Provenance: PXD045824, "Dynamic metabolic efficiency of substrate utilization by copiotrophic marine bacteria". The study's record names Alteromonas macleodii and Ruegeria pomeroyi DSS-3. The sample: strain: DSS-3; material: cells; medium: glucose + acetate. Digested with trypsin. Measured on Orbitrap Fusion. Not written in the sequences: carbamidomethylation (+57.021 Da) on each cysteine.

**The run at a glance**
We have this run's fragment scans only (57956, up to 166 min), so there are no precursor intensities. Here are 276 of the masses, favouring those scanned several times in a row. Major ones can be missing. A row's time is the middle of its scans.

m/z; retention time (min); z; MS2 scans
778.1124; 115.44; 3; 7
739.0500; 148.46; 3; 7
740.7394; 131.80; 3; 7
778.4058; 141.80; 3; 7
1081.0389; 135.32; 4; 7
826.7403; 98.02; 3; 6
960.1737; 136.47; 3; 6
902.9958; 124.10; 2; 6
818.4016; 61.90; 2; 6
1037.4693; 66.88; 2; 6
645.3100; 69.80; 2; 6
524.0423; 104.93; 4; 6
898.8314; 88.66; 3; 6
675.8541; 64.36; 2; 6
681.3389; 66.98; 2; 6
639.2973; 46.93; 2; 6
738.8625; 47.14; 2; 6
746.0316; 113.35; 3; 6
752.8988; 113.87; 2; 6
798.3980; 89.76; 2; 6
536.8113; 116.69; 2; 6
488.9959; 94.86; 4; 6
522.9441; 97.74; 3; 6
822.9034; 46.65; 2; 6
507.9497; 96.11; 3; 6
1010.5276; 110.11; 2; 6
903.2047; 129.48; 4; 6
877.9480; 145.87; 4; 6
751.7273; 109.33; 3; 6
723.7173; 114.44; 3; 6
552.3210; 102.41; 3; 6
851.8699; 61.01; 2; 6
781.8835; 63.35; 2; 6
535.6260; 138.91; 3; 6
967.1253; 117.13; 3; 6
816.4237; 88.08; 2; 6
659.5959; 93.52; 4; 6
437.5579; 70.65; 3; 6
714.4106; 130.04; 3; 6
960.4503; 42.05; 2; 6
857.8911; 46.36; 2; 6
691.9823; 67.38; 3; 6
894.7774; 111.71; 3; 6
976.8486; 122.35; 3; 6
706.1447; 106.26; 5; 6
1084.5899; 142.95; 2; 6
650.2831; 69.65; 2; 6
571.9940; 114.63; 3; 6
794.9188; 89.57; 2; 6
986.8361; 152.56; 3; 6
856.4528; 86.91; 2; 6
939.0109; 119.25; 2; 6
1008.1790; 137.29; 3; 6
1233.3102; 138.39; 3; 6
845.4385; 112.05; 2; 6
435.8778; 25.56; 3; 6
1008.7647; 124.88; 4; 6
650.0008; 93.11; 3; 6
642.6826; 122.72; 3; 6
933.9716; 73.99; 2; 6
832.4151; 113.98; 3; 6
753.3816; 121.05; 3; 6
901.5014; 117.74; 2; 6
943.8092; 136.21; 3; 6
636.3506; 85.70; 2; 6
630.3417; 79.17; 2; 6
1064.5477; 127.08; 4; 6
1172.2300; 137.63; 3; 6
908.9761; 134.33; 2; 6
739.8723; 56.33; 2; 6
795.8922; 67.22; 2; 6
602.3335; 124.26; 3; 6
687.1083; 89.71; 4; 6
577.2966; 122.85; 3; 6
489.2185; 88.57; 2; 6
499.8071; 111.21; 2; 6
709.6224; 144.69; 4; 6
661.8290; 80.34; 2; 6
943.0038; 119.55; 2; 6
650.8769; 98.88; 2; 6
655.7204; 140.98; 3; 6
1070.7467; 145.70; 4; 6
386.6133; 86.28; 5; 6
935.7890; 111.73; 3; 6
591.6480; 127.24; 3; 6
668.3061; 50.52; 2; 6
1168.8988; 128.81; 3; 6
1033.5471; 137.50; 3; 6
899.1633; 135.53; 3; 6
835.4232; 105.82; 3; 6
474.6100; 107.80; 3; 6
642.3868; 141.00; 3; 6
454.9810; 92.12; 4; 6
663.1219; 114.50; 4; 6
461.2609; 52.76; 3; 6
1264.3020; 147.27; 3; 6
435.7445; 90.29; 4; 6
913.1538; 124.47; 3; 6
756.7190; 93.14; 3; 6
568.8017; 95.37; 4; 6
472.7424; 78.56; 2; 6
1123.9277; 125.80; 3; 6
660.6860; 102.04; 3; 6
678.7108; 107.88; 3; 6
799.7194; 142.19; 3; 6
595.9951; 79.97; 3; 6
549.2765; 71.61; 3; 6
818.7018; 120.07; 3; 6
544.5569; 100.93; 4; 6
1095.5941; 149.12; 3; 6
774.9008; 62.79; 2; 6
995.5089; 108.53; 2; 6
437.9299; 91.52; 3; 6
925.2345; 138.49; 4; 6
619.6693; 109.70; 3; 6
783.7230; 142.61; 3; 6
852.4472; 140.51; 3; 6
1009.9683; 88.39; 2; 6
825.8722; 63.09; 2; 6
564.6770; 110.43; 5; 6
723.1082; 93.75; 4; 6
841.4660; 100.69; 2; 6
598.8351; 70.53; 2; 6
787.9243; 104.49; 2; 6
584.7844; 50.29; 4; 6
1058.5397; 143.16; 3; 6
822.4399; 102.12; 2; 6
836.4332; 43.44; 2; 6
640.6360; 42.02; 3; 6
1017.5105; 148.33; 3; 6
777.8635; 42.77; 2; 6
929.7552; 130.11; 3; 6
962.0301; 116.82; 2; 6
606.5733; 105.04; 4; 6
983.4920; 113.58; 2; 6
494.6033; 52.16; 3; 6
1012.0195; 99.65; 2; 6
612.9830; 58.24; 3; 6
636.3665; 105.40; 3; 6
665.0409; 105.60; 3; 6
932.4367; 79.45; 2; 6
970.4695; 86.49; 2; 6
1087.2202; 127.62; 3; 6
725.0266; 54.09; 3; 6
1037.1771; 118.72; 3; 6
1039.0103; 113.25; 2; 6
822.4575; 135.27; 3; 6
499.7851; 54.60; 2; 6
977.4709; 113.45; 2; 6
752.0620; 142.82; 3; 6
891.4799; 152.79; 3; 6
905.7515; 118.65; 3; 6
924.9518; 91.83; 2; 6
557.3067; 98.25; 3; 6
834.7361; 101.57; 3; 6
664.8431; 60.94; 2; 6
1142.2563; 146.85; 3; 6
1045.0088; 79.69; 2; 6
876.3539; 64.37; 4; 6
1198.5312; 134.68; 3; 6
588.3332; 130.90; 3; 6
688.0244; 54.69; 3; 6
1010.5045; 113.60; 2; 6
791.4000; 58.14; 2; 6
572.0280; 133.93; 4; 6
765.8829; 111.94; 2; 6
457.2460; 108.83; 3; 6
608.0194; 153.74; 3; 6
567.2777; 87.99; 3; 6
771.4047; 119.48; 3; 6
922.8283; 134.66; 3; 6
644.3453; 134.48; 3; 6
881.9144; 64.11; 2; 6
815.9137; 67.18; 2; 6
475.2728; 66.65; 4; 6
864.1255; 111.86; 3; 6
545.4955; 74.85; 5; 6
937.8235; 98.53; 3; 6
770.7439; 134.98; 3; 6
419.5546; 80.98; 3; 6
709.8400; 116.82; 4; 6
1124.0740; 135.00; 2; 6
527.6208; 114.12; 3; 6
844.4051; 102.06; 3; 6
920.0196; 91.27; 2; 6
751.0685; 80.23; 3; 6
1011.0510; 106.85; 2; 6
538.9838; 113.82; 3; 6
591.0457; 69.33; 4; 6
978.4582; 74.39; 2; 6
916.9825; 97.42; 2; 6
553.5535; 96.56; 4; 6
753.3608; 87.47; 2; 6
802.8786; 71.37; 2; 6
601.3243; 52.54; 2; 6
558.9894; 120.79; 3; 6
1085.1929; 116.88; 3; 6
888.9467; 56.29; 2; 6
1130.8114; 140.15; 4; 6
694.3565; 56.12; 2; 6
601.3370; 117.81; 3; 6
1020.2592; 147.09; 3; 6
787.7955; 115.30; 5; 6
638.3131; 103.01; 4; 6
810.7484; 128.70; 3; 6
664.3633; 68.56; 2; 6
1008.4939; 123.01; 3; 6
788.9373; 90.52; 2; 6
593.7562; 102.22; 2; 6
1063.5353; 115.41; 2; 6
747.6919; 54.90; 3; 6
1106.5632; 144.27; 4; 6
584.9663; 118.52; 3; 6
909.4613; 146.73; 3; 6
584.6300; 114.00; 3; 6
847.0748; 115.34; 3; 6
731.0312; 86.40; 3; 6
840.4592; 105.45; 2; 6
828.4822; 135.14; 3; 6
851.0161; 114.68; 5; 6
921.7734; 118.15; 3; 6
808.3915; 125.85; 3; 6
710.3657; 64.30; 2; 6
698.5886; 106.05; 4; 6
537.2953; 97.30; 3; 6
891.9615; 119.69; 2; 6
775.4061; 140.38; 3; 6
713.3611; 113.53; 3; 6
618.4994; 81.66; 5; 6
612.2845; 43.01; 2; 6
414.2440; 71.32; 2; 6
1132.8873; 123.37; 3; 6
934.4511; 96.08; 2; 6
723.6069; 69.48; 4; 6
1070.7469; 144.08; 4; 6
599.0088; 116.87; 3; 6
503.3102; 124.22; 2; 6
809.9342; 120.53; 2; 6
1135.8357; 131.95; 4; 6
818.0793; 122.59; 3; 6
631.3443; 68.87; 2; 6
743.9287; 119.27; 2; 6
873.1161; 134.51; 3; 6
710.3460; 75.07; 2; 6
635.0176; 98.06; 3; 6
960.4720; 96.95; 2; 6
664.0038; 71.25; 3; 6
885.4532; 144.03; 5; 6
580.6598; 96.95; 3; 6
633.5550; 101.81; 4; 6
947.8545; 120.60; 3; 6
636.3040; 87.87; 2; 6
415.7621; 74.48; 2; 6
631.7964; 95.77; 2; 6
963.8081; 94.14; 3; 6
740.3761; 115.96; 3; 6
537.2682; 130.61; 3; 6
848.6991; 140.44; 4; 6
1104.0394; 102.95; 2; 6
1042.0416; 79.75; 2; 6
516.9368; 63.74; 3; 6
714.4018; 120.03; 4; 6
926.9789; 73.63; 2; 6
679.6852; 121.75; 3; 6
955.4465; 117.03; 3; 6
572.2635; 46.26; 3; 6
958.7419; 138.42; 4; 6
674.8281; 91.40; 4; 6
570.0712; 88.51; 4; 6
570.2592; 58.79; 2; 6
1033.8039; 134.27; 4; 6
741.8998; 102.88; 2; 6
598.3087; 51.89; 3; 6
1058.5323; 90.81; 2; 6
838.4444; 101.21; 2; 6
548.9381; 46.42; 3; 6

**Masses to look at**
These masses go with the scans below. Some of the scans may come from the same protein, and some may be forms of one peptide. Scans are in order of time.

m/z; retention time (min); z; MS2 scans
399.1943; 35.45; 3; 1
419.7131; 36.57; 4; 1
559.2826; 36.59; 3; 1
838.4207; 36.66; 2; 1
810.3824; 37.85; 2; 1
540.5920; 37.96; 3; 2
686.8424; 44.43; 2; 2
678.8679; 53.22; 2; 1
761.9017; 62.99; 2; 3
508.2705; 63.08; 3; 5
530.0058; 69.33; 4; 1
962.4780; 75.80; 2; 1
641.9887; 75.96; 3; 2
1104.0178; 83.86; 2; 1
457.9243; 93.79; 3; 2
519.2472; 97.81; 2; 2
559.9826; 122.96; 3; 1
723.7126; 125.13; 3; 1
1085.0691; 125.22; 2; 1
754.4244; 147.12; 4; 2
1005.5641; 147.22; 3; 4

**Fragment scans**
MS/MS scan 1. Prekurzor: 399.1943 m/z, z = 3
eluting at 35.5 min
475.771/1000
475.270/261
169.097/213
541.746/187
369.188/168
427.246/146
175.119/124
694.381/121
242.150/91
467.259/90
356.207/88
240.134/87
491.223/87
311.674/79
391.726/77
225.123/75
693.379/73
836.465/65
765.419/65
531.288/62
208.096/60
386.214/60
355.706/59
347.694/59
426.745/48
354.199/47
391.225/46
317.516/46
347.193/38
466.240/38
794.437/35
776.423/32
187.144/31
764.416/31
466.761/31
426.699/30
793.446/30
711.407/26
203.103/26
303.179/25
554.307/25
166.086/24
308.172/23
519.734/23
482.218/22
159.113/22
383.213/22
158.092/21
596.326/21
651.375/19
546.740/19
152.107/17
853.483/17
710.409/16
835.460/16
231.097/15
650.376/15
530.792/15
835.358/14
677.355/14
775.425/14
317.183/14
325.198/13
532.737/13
ID: LTEDDRYGAR - firm, 99%
Peak identities:
175.12 y1
303.18 y3
466.24 y4
311.67 y5^2
369.19 y6^2
426.70 y7^2
491.22 y8^2
541.75 y9^2
158.09 y1-NH3
482.22 y8-H2O^2
532.74 y9-H2O^2
187.14 a2

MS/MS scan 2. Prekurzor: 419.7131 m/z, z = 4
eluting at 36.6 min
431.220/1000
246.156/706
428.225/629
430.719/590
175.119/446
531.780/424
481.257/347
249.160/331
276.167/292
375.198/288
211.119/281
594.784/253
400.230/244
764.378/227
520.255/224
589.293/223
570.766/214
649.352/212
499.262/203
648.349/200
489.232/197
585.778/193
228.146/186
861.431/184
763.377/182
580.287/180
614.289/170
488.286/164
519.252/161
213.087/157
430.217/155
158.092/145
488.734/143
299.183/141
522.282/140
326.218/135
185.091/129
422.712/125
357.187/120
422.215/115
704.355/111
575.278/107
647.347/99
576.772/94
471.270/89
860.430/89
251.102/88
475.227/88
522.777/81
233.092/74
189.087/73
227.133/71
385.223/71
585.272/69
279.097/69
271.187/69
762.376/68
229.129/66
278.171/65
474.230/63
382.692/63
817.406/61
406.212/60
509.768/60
ID: ARAEADTTRTDLEAR - firm, 99%
Peak identities:
175.12 y1
246.16 y2
375.20 y3
488.29 y4
704.36 y6
481.26 y8^2
531.78 y9^2
589.29 y10^2
228.15 b2
299.18 b3
428.23 b4
499.26 b5
614.29 b6
594.78 b11^2
158.09 y1-NH3
229.13 y2-NH3
357.19 y3-H2O
422.22 y7-NH3^2
522.78 y9-H2O^2
580.29 y10-H2O^2
211.12 b2-NH3
585.78 b11-H2O^2
271.19 a3
400.23 a4
471.27 a5
474.23 internal DTTR
422.71 y7-NH3^2 isotope

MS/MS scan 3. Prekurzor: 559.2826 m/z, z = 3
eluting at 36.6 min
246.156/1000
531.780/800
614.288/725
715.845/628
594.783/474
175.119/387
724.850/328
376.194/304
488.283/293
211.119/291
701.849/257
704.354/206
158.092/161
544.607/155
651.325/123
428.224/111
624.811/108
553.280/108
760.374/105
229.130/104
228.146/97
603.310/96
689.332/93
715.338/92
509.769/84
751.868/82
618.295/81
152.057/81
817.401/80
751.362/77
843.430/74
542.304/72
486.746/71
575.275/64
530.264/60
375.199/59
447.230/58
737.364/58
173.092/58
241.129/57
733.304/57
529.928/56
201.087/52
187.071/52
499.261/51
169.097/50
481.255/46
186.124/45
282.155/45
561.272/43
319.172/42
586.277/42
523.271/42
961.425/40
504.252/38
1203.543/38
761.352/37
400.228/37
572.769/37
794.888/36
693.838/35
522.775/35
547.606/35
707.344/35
The same neutral mass as scan 2, at another charge and at about the same time. The peaks in common include scan 2's b11^2, y1, y2, y3, y4, y6, y8^2 and y9^2.
ID: ARAEADTTRTDLEAR - firm, 99%
Peak identities:
175.12 y1
246.16 y2
375.20 y3
488.28 y4
603.31 y5
704.35 y6
481.26 y8^2
531.78 y9^2
624.81 y11^2
689.33 y12^2
724.85 y13^2
228.15 b2
428.22 b4
499.26 b5
614.29 b6
715.34 b7
486.75 b9^2
594.78 b11^2
651.33 b12^2
715.85 b13^2
751.36 b14^2
158.09 y1-NH3
229.13 y2-NH3
586.28 y5-NH3
843.43 y7-NH3
522.78 y9-H2O^2
523.27 y9-NH3^2
211.12 b2-NH3
282.16 b3-NH3
241.13 b5-H2O^2
400.23 a4
553.28 p-H2O^3
173.09 internal AE-CO
187.07 internal AD
201.09 internal AE
751.87 b14^2 isotope

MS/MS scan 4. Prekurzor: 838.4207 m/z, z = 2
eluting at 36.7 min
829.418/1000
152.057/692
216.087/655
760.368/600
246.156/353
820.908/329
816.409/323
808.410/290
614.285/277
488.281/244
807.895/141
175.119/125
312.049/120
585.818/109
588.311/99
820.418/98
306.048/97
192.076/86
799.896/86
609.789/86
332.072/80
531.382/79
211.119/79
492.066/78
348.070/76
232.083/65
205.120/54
The same neutral mass as scan 3, at another charge and at about the same time. The peaks in common include that scan's b6, y1, y2 and y4.
ID: ARAEADTTRTDLEAR - good, 90%
Peak identities:
175.12 y1
246.16 y2
488.28 y4
614.29 b6
211.12 b2-NH3
829.42 p-H2O^2

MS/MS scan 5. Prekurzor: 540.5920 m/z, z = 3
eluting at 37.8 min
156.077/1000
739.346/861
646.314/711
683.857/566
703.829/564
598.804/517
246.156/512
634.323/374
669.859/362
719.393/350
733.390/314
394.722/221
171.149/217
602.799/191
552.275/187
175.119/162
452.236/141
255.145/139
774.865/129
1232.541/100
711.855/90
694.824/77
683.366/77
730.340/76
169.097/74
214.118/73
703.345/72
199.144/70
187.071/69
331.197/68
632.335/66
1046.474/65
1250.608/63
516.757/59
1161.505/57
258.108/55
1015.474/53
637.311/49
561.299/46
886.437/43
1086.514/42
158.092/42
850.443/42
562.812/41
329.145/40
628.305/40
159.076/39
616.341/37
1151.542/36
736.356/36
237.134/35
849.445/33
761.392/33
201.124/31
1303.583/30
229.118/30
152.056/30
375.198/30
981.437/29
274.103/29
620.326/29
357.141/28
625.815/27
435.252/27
ID: AAADSTAEDRASVEAR - firm, 99%
Peak identities:
175.12 y1
246.16 y2
375.20 y3
561.30 y5
632.34 y6
394.72 y7^2
452.24 y8^2
516.76 y9^2
552.28 y10^2
602.80 y11^2
646.31 y12^2
703.83 y13^2
739.35 y14^2
774.87 y15^2
214.12 b3
329.15 b4
158.09 y1-NH3
886.44 y8-NH3
1015.47 y9-NH3
1086.51 y10-NH3
637.31 y12-H2O^2
694.82 y13-H2O^2
730.34 y14-H2O^2
159.08 internal AS
187.07 internal AD
201.12 internal VE-CO
229.12 internal VE
258.11 internal AAD
274.10 internal ADS

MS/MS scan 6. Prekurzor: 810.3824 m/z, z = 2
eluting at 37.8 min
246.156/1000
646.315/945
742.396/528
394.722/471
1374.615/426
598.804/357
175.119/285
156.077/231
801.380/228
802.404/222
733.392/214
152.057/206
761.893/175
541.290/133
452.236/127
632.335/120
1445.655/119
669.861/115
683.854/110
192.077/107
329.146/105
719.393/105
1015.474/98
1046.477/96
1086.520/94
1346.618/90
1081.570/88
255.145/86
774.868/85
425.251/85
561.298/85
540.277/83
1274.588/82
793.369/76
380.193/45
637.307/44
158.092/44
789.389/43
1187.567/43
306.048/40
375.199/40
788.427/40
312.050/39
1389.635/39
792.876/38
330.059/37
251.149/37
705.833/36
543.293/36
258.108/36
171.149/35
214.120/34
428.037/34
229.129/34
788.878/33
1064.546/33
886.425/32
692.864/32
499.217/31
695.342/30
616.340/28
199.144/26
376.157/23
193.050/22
Same neutral mass as scan 5, at another charge and at about the same time. Shared peaks include scan 5's y1, y2, y3, y5, y6, y8^2, y12^2 and y15^2.
ID: AAADSTAEDRASVEAR - firm, 99%
Peak identities:
175.12 y1
246.16 y2
375.20 y3
561.30 y5
632.34 y6
788.43 y7
452.24 y8^2
646.32 y12^2
774.87 y15^2
214.12 b3
329.15 b4
1374.62 b14
1445.66 b15
158.09 y1-NH3
229.13 y2-NH3
543.29 y5-H2O
1015.47 y9-NH3
1086.52 y10-NH3
1187.57 y11-NH3
1274.59 y12-NH3
637.31 y12-H2O^2
1389.64 y13-NH3
499.22 b6-H2O
1346.62 a14
801.38 p-H2O^2
258.11 internal AAD

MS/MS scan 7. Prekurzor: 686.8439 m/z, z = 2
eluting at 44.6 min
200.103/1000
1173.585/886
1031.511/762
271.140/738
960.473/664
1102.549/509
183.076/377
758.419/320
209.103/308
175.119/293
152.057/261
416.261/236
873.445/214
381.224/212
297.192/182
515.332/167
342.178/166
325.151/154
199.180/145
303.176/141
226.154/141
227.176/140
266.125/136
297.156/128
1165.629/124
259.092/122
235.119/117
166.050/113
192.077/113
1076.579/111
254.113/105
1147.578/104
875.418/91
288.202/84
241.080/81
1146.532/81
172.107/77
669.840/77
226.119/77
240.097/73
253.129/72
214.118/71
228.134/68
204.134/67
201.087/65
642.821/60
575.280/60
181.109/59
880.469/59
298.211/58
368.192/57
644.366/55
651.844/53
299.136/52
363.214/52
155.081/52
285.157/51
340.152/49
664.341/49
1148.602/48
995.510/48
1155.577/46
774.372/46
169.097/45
ID: AQAAASDNEVLQR - firm, 99%
Peak identities:
175.12 y1
303.18 y2
416.26 y3
515.33 y4
644.37 y5
758.42 y6
873.45 y7
960.47 y8
1031.51 y9
1102.55 y10
1173.59 y11
200.10 b2
271.14 b3
342.18 b4
1155.58 y11-H2O
183.08 b2-NH3
253.13 b3-H2O
254.11 b3-NH3
325.15 b4-NH3
172.11 a2
214.12 internal AAA
Probable second peptide in the scan: AHGIDAVVTEPHK, charge 2, m/z 687.36; its peaks: b2 209.10, b3 266.13, y3 381.22, b7 664.34, y9 995.51

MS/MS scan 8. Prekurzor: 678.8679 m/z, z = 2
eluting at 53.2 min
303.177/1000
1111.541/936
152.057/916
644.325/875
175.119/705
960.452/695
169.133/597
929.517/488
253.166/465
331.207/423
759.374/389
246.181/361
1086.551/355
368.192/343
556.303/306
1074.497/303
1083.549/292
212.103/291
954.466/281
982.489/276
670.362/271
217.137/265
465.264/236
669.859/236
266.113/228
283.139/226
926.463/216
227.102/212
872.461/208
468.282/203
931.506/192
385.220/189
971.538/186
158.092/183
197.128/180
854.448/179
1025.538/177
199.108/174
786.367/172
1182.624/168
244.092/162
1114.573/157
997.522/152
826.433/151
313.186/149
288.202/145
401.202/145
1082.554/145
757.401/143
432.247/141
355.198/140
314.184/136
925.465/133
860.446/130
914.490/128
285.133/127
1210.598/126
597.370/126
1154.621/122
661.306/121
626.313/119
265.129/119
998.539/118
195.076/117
ID: LRDVLGNQEGVR with an M+1 precursor - good, 90%
Peak identities:
175.12 y1
331.21 y3
759.37 y7
872.46 y8
971.54 y9
1086.55 y10
385.22 b3
597.37 b5
1025.54 b9
1082.55 b10
158.09 y1-NH3
314.18 y3-NH3
854.45 y8-H2O
253.17 b2-NH3
368.19 b3-NH3
669.86 p-NH3^2
670.36 p-NH3^2 isotope
1083.55 b10 isotope

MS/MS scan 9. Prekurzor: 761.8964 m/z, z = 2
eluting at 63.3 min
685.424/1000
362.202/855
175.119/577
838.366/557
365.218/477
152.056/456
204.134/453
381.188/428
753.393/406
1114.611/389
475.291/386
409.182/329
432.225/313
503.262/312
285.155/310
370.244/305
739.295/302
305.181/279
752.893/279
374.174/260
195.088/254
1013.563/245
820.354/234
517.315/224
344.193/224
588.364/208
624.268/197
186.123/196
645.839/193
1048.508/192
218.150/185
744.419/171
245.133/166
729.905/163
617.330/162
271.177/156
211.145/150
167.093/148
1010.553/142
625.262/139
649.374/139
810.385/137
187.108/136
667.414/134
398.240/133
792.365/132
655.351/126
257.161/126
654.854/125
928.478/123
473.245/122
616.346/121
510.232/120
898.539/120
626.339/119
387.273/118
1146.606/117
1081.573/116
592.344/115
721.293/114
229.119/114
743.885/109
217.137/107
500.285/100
ID: VDGHTDNVPLLGTGK - firm, 99%
Peak identities:
204.13 y2
305.18 y3
362.20 y4
475.29 y5
588.36 y6
685.42 y7
898.54 y9
1013.56 y10
1114.61 y11
626.34 y12^2
654.85 y13^2
409.18 b4
510.23 b5
625.26 b6
739.30 b7
838.37 b8
1048.51 b10
186.12 y2-H2O
344.19 y4-H2O
667.41 y7-H2O
617.33 y12-H2O^2
645.84 y13-H2O^2
721.29 b7-H2O
820.35 b8-H2O
187.11 a2
381.19 a4
752.89 p-H2O^2
753.39 p-NH3^2
167.09 internal GH-CO
195.09 internal GH
211.15 internal PL
655.35 y13^2 isotope

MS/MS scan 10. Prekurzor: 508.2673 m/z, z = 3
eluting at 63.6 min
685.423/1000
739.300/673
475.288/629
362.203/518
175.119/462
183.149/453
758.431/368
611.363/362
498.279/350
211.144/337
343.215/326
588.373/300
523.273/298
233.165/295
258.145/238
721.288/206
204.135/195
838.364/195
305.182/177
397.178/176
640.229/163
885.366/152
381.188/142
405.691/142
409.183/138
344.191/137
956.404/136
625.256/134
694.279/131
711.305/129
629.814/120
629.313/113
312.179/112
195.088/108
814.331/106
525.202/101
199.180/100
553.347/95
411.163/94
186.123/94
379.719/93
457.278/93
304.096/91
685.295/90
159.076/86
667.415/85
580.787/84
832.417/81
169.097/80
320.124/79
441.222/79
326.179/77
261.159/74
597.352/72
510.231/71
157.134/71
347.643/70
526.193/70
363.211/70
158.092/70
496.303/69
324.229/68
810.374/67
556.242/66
Same neutral mass as scan 9, at another charge and at about the same time. The peaks in common include that scan's b7, b8, y2, y3, y4, y5, y6 and y7.
ID: VDGHTDNVPLLGTGK - firm, 99%
Peak identities:
204.14 y2
305.18 y3
362.20 y4
475.29 y5
588.37 y6
685.42 y7
343.22 y7^2
409.18 b4
510.23 b5
625.26 b6
739.30 b7
838.36 b8
186.12 y2-H2O
344.19 y4-H2O
457.28 y5-H2O
667.42 y7-H2O
498.28 y10-H2O^2
721.29 b7-H2O
381.19 a4
711.31 a7
810.37 a8
159.08 internal GT
183.15 internal PL-CO
195.09 internal GH
211.14 internal PL
324.23 internal PLL
411.16 internal DGHT
Probable second peptide in the scan: LFDGMAAEEDEHR, charge 3, m/z 507.22; its peaks: y1 175.12, b2 261.16, y2 312.18, y3 441.22, y6 814.33, y7 885.37, y8 956.40

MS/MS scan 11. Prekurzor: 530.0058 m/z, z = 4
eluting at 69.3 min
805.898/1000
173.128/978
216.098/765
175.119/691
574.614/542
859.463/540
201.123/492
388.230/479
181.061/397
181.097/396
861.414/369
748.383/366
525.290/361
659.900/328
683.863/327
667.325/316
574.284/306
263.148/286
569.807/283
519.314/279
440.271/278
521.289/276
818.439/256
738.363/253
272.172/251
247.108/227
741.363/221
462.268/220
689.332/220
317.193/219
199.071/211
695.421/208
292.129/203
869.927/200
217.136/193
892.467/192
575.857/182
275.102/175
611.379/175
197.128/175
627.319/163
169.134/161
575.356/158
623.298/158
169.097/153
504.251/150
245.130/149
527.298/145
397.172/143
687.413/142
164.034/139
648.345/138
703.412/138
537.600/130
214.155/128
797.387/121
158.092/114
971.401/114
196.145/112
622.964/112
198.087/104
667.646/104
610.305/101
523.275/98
ID: SQYQDELDRLQSEHAAAR - firm, 99%
Peak identities:
175.12 y1
317.19 y3
388.23 y4
525.29 y5
263.15 y5^2
741.36 y7
569.81 y10^2
627.32 y11^2
683.86 y12^2
748.38 y13^2
805.90 y14^2
537.60 y14^3
869.93 y15^2
216.10 b2
158.09 y1-NH3
797.39 y14-NH3^2
861.41 y15-NH3^2
198.09 b2-H2O
199.07 b2-NH3

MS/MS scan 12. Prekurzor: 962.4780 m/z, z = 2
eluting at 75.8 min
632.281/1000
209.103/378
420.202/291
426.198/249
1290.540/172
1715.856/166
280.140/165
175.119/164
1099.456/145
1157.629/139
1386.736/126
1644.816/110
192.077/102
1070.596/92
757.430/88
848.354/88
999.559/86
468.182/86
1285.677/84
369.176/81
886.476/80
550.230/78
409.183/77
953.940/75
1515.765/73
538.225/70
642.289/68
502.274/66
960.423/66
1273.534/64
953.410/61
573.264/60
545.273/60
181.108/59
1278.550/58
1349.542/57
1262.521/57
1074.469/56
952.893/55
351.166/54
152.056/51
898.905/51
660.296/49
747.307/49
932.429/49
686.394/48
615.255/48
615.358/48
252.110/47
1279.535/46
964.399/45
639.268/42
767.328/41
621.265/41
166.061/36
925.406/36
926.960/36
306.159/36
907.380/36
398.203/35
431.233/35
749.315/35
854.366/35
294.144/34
ID: AHAEETQSALEAALAQQR - firm, 99%
Peak identities:
175.12 y1
431.23 y3
502.27 y4
615.36 y5
686.39 y6
757.43 y7
886.48 y8
999.56 y9
1070.60 y10
1157.63 y11
1285.68 y12
1386.74 y13
1515.77 y14
1644.82 y15
1715.86 y16
926.96 y17^2
209.10 b2
280.14 b3
409.18 b4
538.23 b5
639.27 b6
767.33 b7
854.37 b8
925.41 b9
621.27 b6-H2O
749.32 b7-H2O
907.38 b9-H2O
181.11 a2

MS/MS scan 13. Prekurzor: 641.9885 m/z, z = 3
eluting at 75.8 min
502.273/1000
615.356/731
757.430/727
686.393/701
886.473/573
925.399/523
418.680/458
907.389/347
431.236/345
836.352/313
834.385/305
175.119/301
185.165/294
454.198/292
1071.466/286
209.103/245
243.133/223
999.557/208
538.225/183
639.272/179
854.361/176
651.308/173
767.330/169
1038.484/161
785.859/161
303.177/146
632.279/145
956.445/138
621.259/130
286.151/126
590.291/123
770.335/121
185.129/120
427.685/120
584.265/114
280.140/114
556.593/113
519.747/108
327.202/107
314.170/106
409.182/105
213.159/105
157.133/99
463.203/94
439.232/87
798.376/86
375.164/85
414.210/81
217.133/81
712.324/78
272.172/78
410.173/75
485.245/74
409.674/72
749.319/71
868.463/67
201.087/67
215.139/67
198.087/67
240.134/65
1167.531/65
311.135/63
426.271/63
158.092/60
The same neutral mass as scan 12, in a different charge state and at about the same time. Shared peaks include that scan's y1, y3, y4, y5, y6, y7, y8 and y9.
ID: AHAEETQSALEAALAQQR - firm, 99%
Peak identities:
175.12 y1
303.18 y2
431.24 y3
502.27 y4
615.36 y5
686.39 y6
757.43 y7
886.47 y8
999.56 y9
209.10 b2
280.14 b3
409.18 b4
538.23 b5
639.27 b6
767.33 b7
854.36 b8
427.69 b8^2
925.40 b9
463.20 b9^2
1038.48 b10
519.75 b10^2
1167.53 b11
584.27 b11^2
158.09 y1-NH3
286.15 y2-NH3
414.21 y3-NH3
485.25 y4-NH3
868.46 y8-H2O
621.26 b6-H2O
311.14 b6-H2O^2
749.32 b7-H2O
375.16 b7-H2O^2
836.35 b8-H2O
418.68 b8-H2O^2
907.39 b9-H2O
454.20 b9-H2O^2
157.13 internal AL-CO
185.13 internal AL
201.09 internal AE
215.14 internal LE-CO
243.13 internal LE
314.17 internal ALE
327.20 internal AALA
Probable second peptide in the scan: VIDGTFPDYTR, charge 2, m/z 642.32; its peaks: b2 213.16, y3 439.23, y5 651.31, y6 798.38, y8 956.45, y9 1071.47

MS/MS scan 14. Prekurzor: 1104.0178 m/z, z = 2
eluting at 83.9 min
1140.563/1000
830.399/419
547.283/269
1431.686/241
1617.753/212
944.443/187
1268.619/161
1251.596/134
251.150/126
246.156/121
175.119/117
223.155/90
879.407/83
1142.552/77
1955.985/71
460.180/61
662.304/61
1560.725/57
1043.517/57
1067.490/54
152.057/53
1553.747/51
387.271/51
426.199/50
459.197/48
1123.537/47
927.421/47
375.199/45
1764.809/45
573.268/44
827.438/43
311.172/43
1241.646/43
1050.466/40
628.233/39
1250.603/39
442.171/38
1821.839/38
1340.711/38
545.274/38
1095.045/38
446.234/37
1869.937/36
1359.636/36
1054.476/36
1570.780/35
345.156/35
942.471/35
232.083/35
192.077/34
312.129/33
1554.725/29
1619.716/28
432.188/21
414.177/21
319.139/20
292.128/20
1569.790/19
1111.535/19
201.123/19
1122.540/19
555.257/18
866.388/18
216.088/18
ID: LSANGFGEYQPVNPADTAEAR - firm, 99%
Peak identities:
175.12 y1
246.16 y2
375.20 y3
446.23 y4
547.28 y5
662.30 y6
830.40 y8
944.44 y9
1043.52 y10
1140.56 y11
1268.62 y12
1431.69 y13
1560.73 y14
1617.75 y15
1764.81 y16
1821.84 y17
201.12 b2
927.42 y9-NH3
1123.54 y11-NH3
1250.60 y12-H2O
1251.60 y12-NH3
426.20 b5-NH3
573.27 b6-NH3
1359.64 b13-H2O
292.13 internal YQ
311.17 internal PVN
319.14 internal NGF

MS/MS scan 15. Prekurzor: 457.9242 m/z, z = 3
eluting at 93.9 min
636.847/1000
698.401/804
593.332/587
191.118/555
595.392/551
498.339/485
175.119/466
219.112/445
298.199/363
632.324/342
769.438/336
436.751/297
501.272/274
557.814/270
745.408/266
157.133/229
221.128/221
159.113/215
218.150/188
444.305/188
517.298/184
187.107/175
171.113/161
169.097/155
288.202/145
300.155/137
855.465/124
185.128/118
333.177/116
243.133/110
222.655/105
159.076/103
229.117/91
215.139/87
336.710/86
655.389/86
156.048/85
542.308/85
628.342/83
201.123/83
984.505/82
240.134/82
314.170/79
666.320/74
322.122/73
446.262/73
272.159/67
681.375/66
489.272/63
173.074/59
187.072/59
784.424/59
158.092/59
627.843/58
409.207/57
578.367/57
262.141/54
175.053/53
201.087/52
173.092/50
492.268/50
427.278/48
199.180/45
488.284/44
ID: VSALEAELDRIR - firm, 99%
Peak identities:
175.12 y1
288.20 y2
444.31 y3
222.66 y3^2
336.71 y5^2
436.75 y7^2
501.27 y8^2
557.81 y9^2
593.33 y10^2
636.85 y11^2
187.11 b2
158.09 y1-NH3
427.28 y3-NH3
542.31 y4-NH3
655.39 y5-NH3
784.42 y6-NH3
855.47 y7-NH3
984.51 y8-NH3
492.27 y8-H2O^2
627.84 y11-H2O^2
169.10 b2-H2O
240.13 b3-H2O
159.11 a2
157.13 internal AL-CO
159.08 internal SA
173.09 internal EA-CO
185.13 internal AL
201.09 internal EA
201.12 internal LD-CO
215.14 internal LE-CO
229.12 internal LD
243.13 internal LE
272.16 internal SAL
314.17 internal ALE
628.34 y11-H2O^2 isotope
Probable second peptide in the scan: GLLDALDAK, charge 2, m/z 458.26; its peaks: b2 171.11, y2 218.15, y3 333.18, y4 446.26, y5 517.30, y6 632.32, y7 745.41

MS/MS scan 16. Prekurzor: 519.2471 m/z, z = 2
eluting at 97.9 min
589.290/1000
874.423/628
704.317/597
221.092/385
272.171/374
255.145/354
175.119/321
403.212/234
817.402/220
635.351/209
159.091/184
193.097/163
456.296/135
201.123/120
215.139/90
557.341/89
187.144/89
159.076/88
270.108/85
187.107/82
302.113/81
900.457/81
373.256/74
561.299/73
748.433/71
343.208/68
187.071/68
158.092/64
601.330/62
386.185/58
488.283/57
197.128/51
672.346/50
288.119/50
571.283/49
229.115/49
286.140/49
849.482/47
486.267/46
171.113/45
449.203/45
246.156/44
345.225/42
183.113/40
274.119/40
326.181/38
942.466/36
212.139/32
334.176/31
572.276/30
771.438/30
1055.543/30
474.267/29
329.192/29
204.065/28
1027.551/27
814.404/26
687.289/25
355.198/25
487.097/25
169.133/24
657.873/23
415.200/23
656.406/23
ID: YGLDWMPR - firm, 99%
Peak identities:
175.12 y1
272.17 y2
403.21 y3
589.29 y4
704.32 y5
817.40 y6
874.42 y7
221.09 b2
334.18 b3
449.20 b4
158.09 y1-NH3
255.15 y2-NH3
386.19 y3-NH3
571.28 y4-H2O
687.29 y5-NH3
193.10 a2
171.11 internal GL
274.12 internal DW-CO
286.14 internal GLD
302.11 internal DW
415.20 internal LDW
159.09 imm(W)

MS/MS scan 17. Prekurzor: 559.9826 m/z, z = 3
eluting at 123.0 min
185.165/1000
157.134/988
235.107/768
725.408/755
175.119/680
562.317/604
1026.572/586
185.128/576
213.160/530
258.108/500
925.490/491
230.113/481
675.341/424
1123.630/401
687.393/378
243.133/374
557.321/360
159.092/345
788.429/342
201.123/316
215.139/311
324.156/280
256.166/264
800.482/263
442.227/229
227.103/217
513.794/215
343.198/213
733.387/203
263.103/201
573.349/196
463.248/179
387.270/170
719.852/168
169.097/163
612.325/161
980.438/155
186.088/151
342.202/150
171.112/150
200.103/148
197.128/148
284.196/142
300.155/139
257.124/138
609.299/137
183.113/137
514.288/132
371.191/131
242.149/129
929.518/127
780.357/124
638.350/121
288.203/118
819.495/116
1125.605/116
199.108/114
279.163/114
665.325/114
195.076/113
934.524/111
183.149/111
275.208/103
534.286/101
ID: AIAADIPPEINWVIR - firm, 99%
Peak identities:
175.12 y1
288.20 y2
387.27 y3
573.35 y4
687.39 y5
800.48 y6
929.52 y7
1026.57 y8
513.79 y8^2
1123.63 y9
562.32 y9^2
185.13 b2
256.17 b3
442.23 b5
157.13 a2
258.11 internal AAD
300.16 internal ADI
324.16 internal PPE
371.19 internal IAAD
159.09 imm(W)
Probable second peptide in the scan: TQLVAALAEDMGSDKK, charge 3, m/z 559.62; its peaks: b2 230.11, y2 275.21, b3 343.20, y5 534.29, y6 665.33, y7 780.36, y9 980.44

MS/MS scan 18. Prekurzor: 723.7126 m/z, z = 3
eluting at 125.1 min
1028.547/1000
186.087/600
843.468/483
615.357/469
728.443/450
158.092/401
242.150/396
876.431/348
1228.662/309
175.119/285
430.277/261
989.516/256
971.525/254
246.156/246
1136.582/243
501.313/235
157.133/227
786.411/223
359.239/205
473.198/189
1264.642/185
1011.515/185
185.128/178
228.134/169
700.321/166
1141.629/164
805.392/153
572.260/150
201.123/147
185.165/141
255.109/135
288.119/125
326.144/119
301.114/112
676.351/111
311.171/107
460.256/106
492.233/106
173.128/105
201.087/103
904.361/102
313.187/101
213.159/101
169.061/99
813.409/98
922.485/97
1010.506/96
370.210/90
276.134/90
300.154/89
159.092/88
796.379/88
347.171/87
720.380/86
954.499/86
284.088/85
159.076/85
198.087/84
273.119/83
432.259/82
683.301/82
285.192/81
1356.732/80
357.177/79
ID: NASAEVQLQSLGQDLNAALAR - firm, 99%
Peak identities:
175.12 y1
246.16 y2
359.24 y3
430.28 y4
501.31 y5
615.36 y6
728.44 y7
843.47 y8
971.53 y9
1028.55 y10
1141.63 y11
1228.66 y12
1356.73 y13
186.09 b2
273.12 b3
473.20 b5
700.32 b7
813.41 b8
954.50 y9-NH3
1011.52 y10-NH3
169.06 b2-NH3
255.11 b3-H2O
326.14 b4-H2O
683.30 b7-NH3
796.38 b8-NH3
158.09 a2
157.13 internal AL-CO
159.08 internal AS
173.13 internal SL-CO
185.13 internal AL
201.09 internal AE
201.12 internal SL
228.13 internal VQ
242.15 internal QL
288.12 internal SAE
300.15 internal AEV
301.11 internal GQD
357.18 internal EVQ
370.21 internal QLQ

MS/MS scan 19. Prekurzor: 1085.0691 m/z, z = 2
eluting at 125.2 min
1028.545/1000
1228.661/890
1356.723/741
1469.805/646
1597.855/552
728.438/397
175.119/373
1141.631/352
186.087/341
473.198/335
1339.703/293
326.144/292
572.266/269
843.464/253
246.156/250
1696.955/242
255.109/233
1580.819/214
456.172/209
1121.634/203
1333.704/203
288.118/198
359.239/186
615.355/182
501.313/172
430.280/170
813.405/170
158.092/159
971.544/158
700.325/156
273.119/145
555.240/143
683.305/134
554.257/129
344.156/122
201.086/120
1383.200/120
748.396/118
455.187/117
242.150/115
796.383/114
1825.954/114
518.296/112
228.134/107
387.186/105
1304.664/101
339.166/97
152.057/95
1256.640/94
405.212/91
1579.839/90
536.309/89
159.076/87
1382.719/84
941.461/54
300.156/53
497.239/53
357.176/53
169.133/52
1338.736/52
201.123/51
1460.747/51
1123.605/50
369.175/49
Same neutral mass as scan 18, in a different charge state and at about the same time. The peaks in common include that scan's y5, y6, y7, y8, y10, y11, y12 and y13.
ID: NASAEVQLQSLGQDLNAALAR - firm, 99%
Peak identities:
175.12 y1
246.16 y2
359.24 y3
430.28 y4
501.31 y5
615.36 y6
728.44 y7
843.46 y8
1028.55 y10
1141.63 y11
1228.66 y12
1356.72 y13
1469.81 y14
1597.86 y15
186.09 b2
273.12 b3
344.16 b4
473.20 b5
572.27 b6
700.33 b7
813.41 b8
941.46 b9
1339.70 y13-NH3
1579.84 y15-H2O
255.11 b3-H2O
326.14 b4-H2O
455.19 b5-H2O
456.17 b5-NH3
554.26 b6-H2O
555.24 b6-NH3
683.31 b7-NH3
796.38 b8-NH3
158.09 a2
159.08 internal AS
201.09 internal AE
201.12 internal SL
228.13 internal VQ
242.15 internal QL
288.12 internal SAE
300.16 internal AEV
339.17 internal EVQ-H2O
357.18 internal EVQ
387.19 internal SAEV

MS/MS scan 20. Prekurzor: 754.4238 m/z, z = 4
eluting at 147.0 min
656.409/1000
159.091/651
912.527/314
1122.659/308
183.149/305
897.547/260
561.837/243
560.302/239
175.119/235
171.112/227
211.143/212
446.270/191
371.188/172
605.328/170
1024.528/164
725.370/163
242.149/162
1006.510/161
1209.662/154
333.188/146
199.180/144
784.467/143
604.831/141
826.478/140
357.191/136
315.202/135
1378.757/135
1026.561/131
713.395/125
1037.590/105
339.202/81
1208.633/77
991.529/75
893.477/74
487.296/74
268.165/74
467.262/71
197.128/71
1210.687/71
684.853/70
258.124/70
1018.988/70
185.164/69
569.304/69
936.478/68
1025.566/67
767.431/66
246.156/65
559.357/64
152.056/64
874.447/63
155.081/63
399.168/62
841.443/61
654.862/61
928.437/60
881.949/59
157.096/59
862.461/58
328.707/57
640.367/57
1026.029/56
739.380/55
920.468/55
ID: IGAELGVDPATLAVAWVAASPLGAQPIISAR - firm, 99%
Peak identities:
175.12 y1
246.16 y2
333.19 y3
446.27 y4
559.36 y5
656.41 y6
328.71 y6^2
784.47 y7
912.53 y9
1122.66 y11
561.84 y11^2
171.11 b2
242.15 b3
371.19 b4
640.37 b7
1024.53 b11
1378.76 b15
767.43 y7-NH3
1037.59 y21-H2O^2
1006.51 b11-H2O
157.10 internal GV
183.15 internal PL-CO
211.14 internal PL
258.12 internal AW
268.17 internal PLG
339.20 internal QPI
357.19 internal VAW
467.26 internal PLGAQ
159.09 imm(W)

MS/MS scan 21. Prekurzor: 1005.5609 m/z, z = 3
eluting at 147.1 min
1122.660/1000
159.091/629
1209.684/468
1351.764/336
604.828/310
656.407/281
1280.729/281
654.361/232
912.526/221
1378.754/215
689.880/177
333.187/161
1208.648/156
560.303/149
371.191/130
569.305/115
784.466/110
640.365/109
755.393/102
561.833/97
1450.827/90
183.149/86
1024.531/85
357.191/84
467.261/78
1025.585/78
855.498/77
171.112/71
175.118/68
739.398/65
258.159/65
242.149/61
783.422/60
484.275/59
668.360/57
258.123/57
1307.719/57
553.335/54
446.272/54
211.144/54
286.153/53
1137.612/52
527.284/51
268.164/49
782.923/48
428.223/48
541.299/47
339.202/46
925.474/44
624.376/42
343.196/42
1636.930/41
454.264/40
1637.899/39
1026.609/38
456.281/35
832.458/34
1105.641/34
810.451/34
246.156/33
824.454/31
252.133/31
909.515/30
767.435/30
Same neutral mass as scan 20, in a different charge state and at about the same time. Shared peaks include that scan's y2, y3, y4, y6, y7, y9, y11 and y11^2.
ID: IGAELGVDPATLAVAWVAASPLGAQPIISAR - firm, 99%
Peak identities:
175.12 y1
246.16 y2
333.19 y3
446.27 y4
656.41 y6
784.47 y7
855.50 y8
912.53 y9
1122.66 y11
561.83 y11^2
1209.68 y12
1280.73 y13
1351.76 y14
1450.83 y15
171.11 b2
242.15 b3
371.19 b4
484.28 b5
541.30 b6
640.37 b7
755.39 b8
1024.53 b11
1137.61 b12
1208.65 b13
1307.72 b14
1378.75 b15
767.44 y7-NH3
1105.64 y11-NH3
810.45 y16-NH3^2
343.20 a4
456.28 a5
183.15 internal PL-CO
211.14 internal PL
258.12 internal AW
258.16 internal WV-CO
268.16 internal PLG
286.15 internal WV
339.20 internal QPI
357.19 internal VAW
454.26 internal PATLA
467.26 internal PLGAQ
553.34 internal PATLAV
159.09 imm(W)

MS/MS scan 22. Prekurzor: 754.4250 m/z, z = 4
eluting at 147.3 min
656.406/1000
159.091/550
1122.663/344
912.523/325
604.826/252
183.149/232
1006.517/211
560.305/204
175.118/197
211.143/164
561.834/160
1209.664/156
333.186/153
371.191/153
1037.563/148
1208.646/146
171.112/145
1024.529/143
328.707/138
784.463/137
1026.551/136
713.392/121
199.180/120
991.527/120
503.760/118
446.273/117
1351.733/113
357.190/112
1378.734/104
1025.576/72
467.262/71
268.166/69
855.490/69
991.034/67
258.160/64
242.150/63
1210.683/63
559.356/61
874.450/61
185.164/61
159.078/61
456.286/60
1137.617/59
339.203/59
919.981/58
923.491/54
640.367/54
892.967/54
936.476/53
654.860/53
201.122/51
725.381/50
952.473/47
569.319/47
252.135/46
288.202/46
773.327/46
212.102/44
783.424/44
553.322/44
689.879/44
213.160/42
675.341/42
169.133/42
Same precursor as scan 20 and at about the same time. Shared peaks include that scan's y4, y5, y6, y6^2, y7, y9, y11 and y11^2.
ID: IGAELGVDPATLAVAWVAASPLGAQPIISAR - firm, 99%
Peak identities:
175.12 y1
333.19 y3
446.27 y4
559.36 y5
656.41 y6
328.71 y6^2
784.46 y7
855.49 y8
912.52 y9
1122.66 y11
561.83 y11^2
171.11 b2
242.15 b3
371.19 b4
640.37 b7
923.49 b10
1024.53 b11
1137.62 b12
1208.65 b13
1378.73 b15
553.32 y11-NH3^2
1006.52 b11-H2O
159.08 internal AS
183.15 internal PL-CO
201.12 internal IS
211.14 internal PL
268.17 internal PLG
339.20 internal QPI
357.19 internal VAW
467.26 internal PLGAQ
159.09 imm(W)

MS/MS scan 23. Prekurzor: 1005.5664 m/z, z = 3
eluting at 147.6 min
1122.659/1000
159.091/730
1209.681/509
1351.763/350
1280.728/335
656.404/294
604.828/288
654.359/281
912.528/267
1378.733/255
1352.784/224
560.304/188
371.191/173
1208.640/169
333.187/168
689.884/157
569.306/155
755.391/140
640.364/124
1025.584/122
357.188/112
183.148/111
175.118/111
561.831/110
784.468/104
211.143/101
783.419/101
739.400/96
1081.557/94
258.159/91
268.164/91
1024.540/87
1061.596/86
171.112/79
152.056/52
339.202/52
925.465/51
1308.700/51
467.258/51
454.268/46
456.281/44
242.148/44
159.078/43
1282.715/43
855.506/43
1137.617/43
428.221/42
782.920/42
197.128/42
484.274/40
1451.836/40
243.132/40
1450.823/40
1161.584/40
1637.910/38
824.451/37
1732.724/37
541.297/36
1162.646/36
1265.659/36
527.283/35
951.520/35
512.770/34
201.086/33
The same neutral mass as scan 22, at another charge and at about the same time. The peaks in common include that scan's y1, y3, y6, y7, y8, y9, y11 and y11^2.
ID: IGAELGVDPATLAVAWVAASPLGAQPIISAR - good, 90%
Peak identities:
175.12 y1
333.19 y3
656.40 y6
784.47 y7
855.51 y8
912.53 y9
1122.66 y11
561.83 y11^2
1209.68 y12
1280.73 y13
1351.76 y14
1450.82 y15
171.11 b2
242.15 b3
371.19 b4
484.27 b5
541.30 b6
640.36 b7
755.39 b8
1024.54 b11
1137.62 b12
1208.64 b13
1378.73 b15
456.28 a5
183.15 internal PL-CO
201.09 internal AE
211.14 internal PL
243.13 internal EL
268.16 internal PLG
339.20 internal QPI
357.19 internal VAW
454.27 internal PATLA
467.26 internal PLGAQ
159.09 imm(W)
1451.84 y15 isotope

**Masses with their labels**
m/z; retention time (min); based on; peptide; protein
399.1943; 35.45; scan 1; LTEDDRYGAR; Oxidoreductase, aldo/keto reductase family (Q5LVQ7)
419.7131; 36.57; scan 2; ARAEADTTRTDLEAR; OmpA domain protein (Q5LNN2)
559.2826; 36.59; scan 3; ARAEADTTRTDLEAR; OmpA domain protein (Q5LNN2)
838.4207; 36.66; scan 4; ARAEADTTRTDLEAR; OmpA domain protein (Q5LNN2)
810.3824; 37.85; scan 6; AAADSTAEDRASVEAR; OmpA domain protein (Q5LNN2)
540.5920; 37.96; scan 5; AAADSTAEDRASVEAR; OmpA domain protein (Q5LNN2)
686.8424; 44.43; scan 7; AQAAASDNEVLQR; OmpA domain protein (Q5LNN2)
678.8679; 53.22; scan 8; LRDVLGNQEGVR with an M+1 precursor; OmpA domain protein (Q5LNN2)
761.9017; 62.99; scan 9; VDGHTDNVPLLGTGK; OmpA domain protein (Q5LNN2)
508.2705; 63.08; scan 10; VDGHTDNVPLLGTGK; OmpA domain protein (Q5LNN2)
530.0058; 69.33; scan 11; SQYQDELDRLQSEHAAAR; OmpA domain protein (Q5LNN2)
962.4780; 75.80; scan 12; AHAEETQSALEAALAQQR; OmpA domain protein (Q5LNN2)
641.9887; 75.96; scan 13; AHAEETQSALEAALAQQR; OmpA domain protein (Q5LNN2)
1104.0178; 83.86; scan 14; LSANGFGEYQPVNPADTAEAR; OmpA domain protein (Q5LNN2)
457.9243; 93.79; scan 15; VSALEAELDRIR; OmpA domain protein (Q5LNN2)
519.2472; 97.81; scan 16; YGLDWMPR; Oxidoreductase, aldo/keto reductase family (Q5LVQ7)
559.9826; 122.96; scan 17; AIAADIPPEINWVIR; OmpA domain protein (Q5LNN2)
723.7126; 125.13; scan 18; NASAEVQLQSLGQDLNAALAR; OmpA domain protein (Q5LNN2)
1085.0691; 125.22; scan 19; NASAEVQLQSLGQDLNAALAR; OmpA domain protein (Q5LNN2)
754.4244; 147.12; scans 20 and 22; IGAELGVDPATLAVAWVAASPLGAQPIISAR; Oxidoreductase, aldo/keto reductase family (Q5LVQ7)
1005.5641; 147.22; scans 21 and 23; IGAELGVDPATLAVAWVAASPLGAQPIISAR; Oxidoreductase, aldo/keto reductase family (Q5LVQ7)

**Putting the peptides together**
- Scans 1, 16, 20, 21, 22 and 23: 3 peptides of Oxidoreductase, aldo/keto reductase family (SPO0643, Q5LVQ7). These scans cover residues 215-232 and 240-270 of its 312 residues.
- Scans 2, 3, 4, 5, 6, 7, 8, 9, 10, 11, 12, 13, 14, 15, 17, 18 and 19: 11 peptides of OmpA domain protein (SPO3171, Q5LNN2). These scans cover residues 321-332, 347-364, 372-389, 399-413, 444-459, 470-482, 561-581, 625-636, 674-703 and 733-753 of its 766 residues.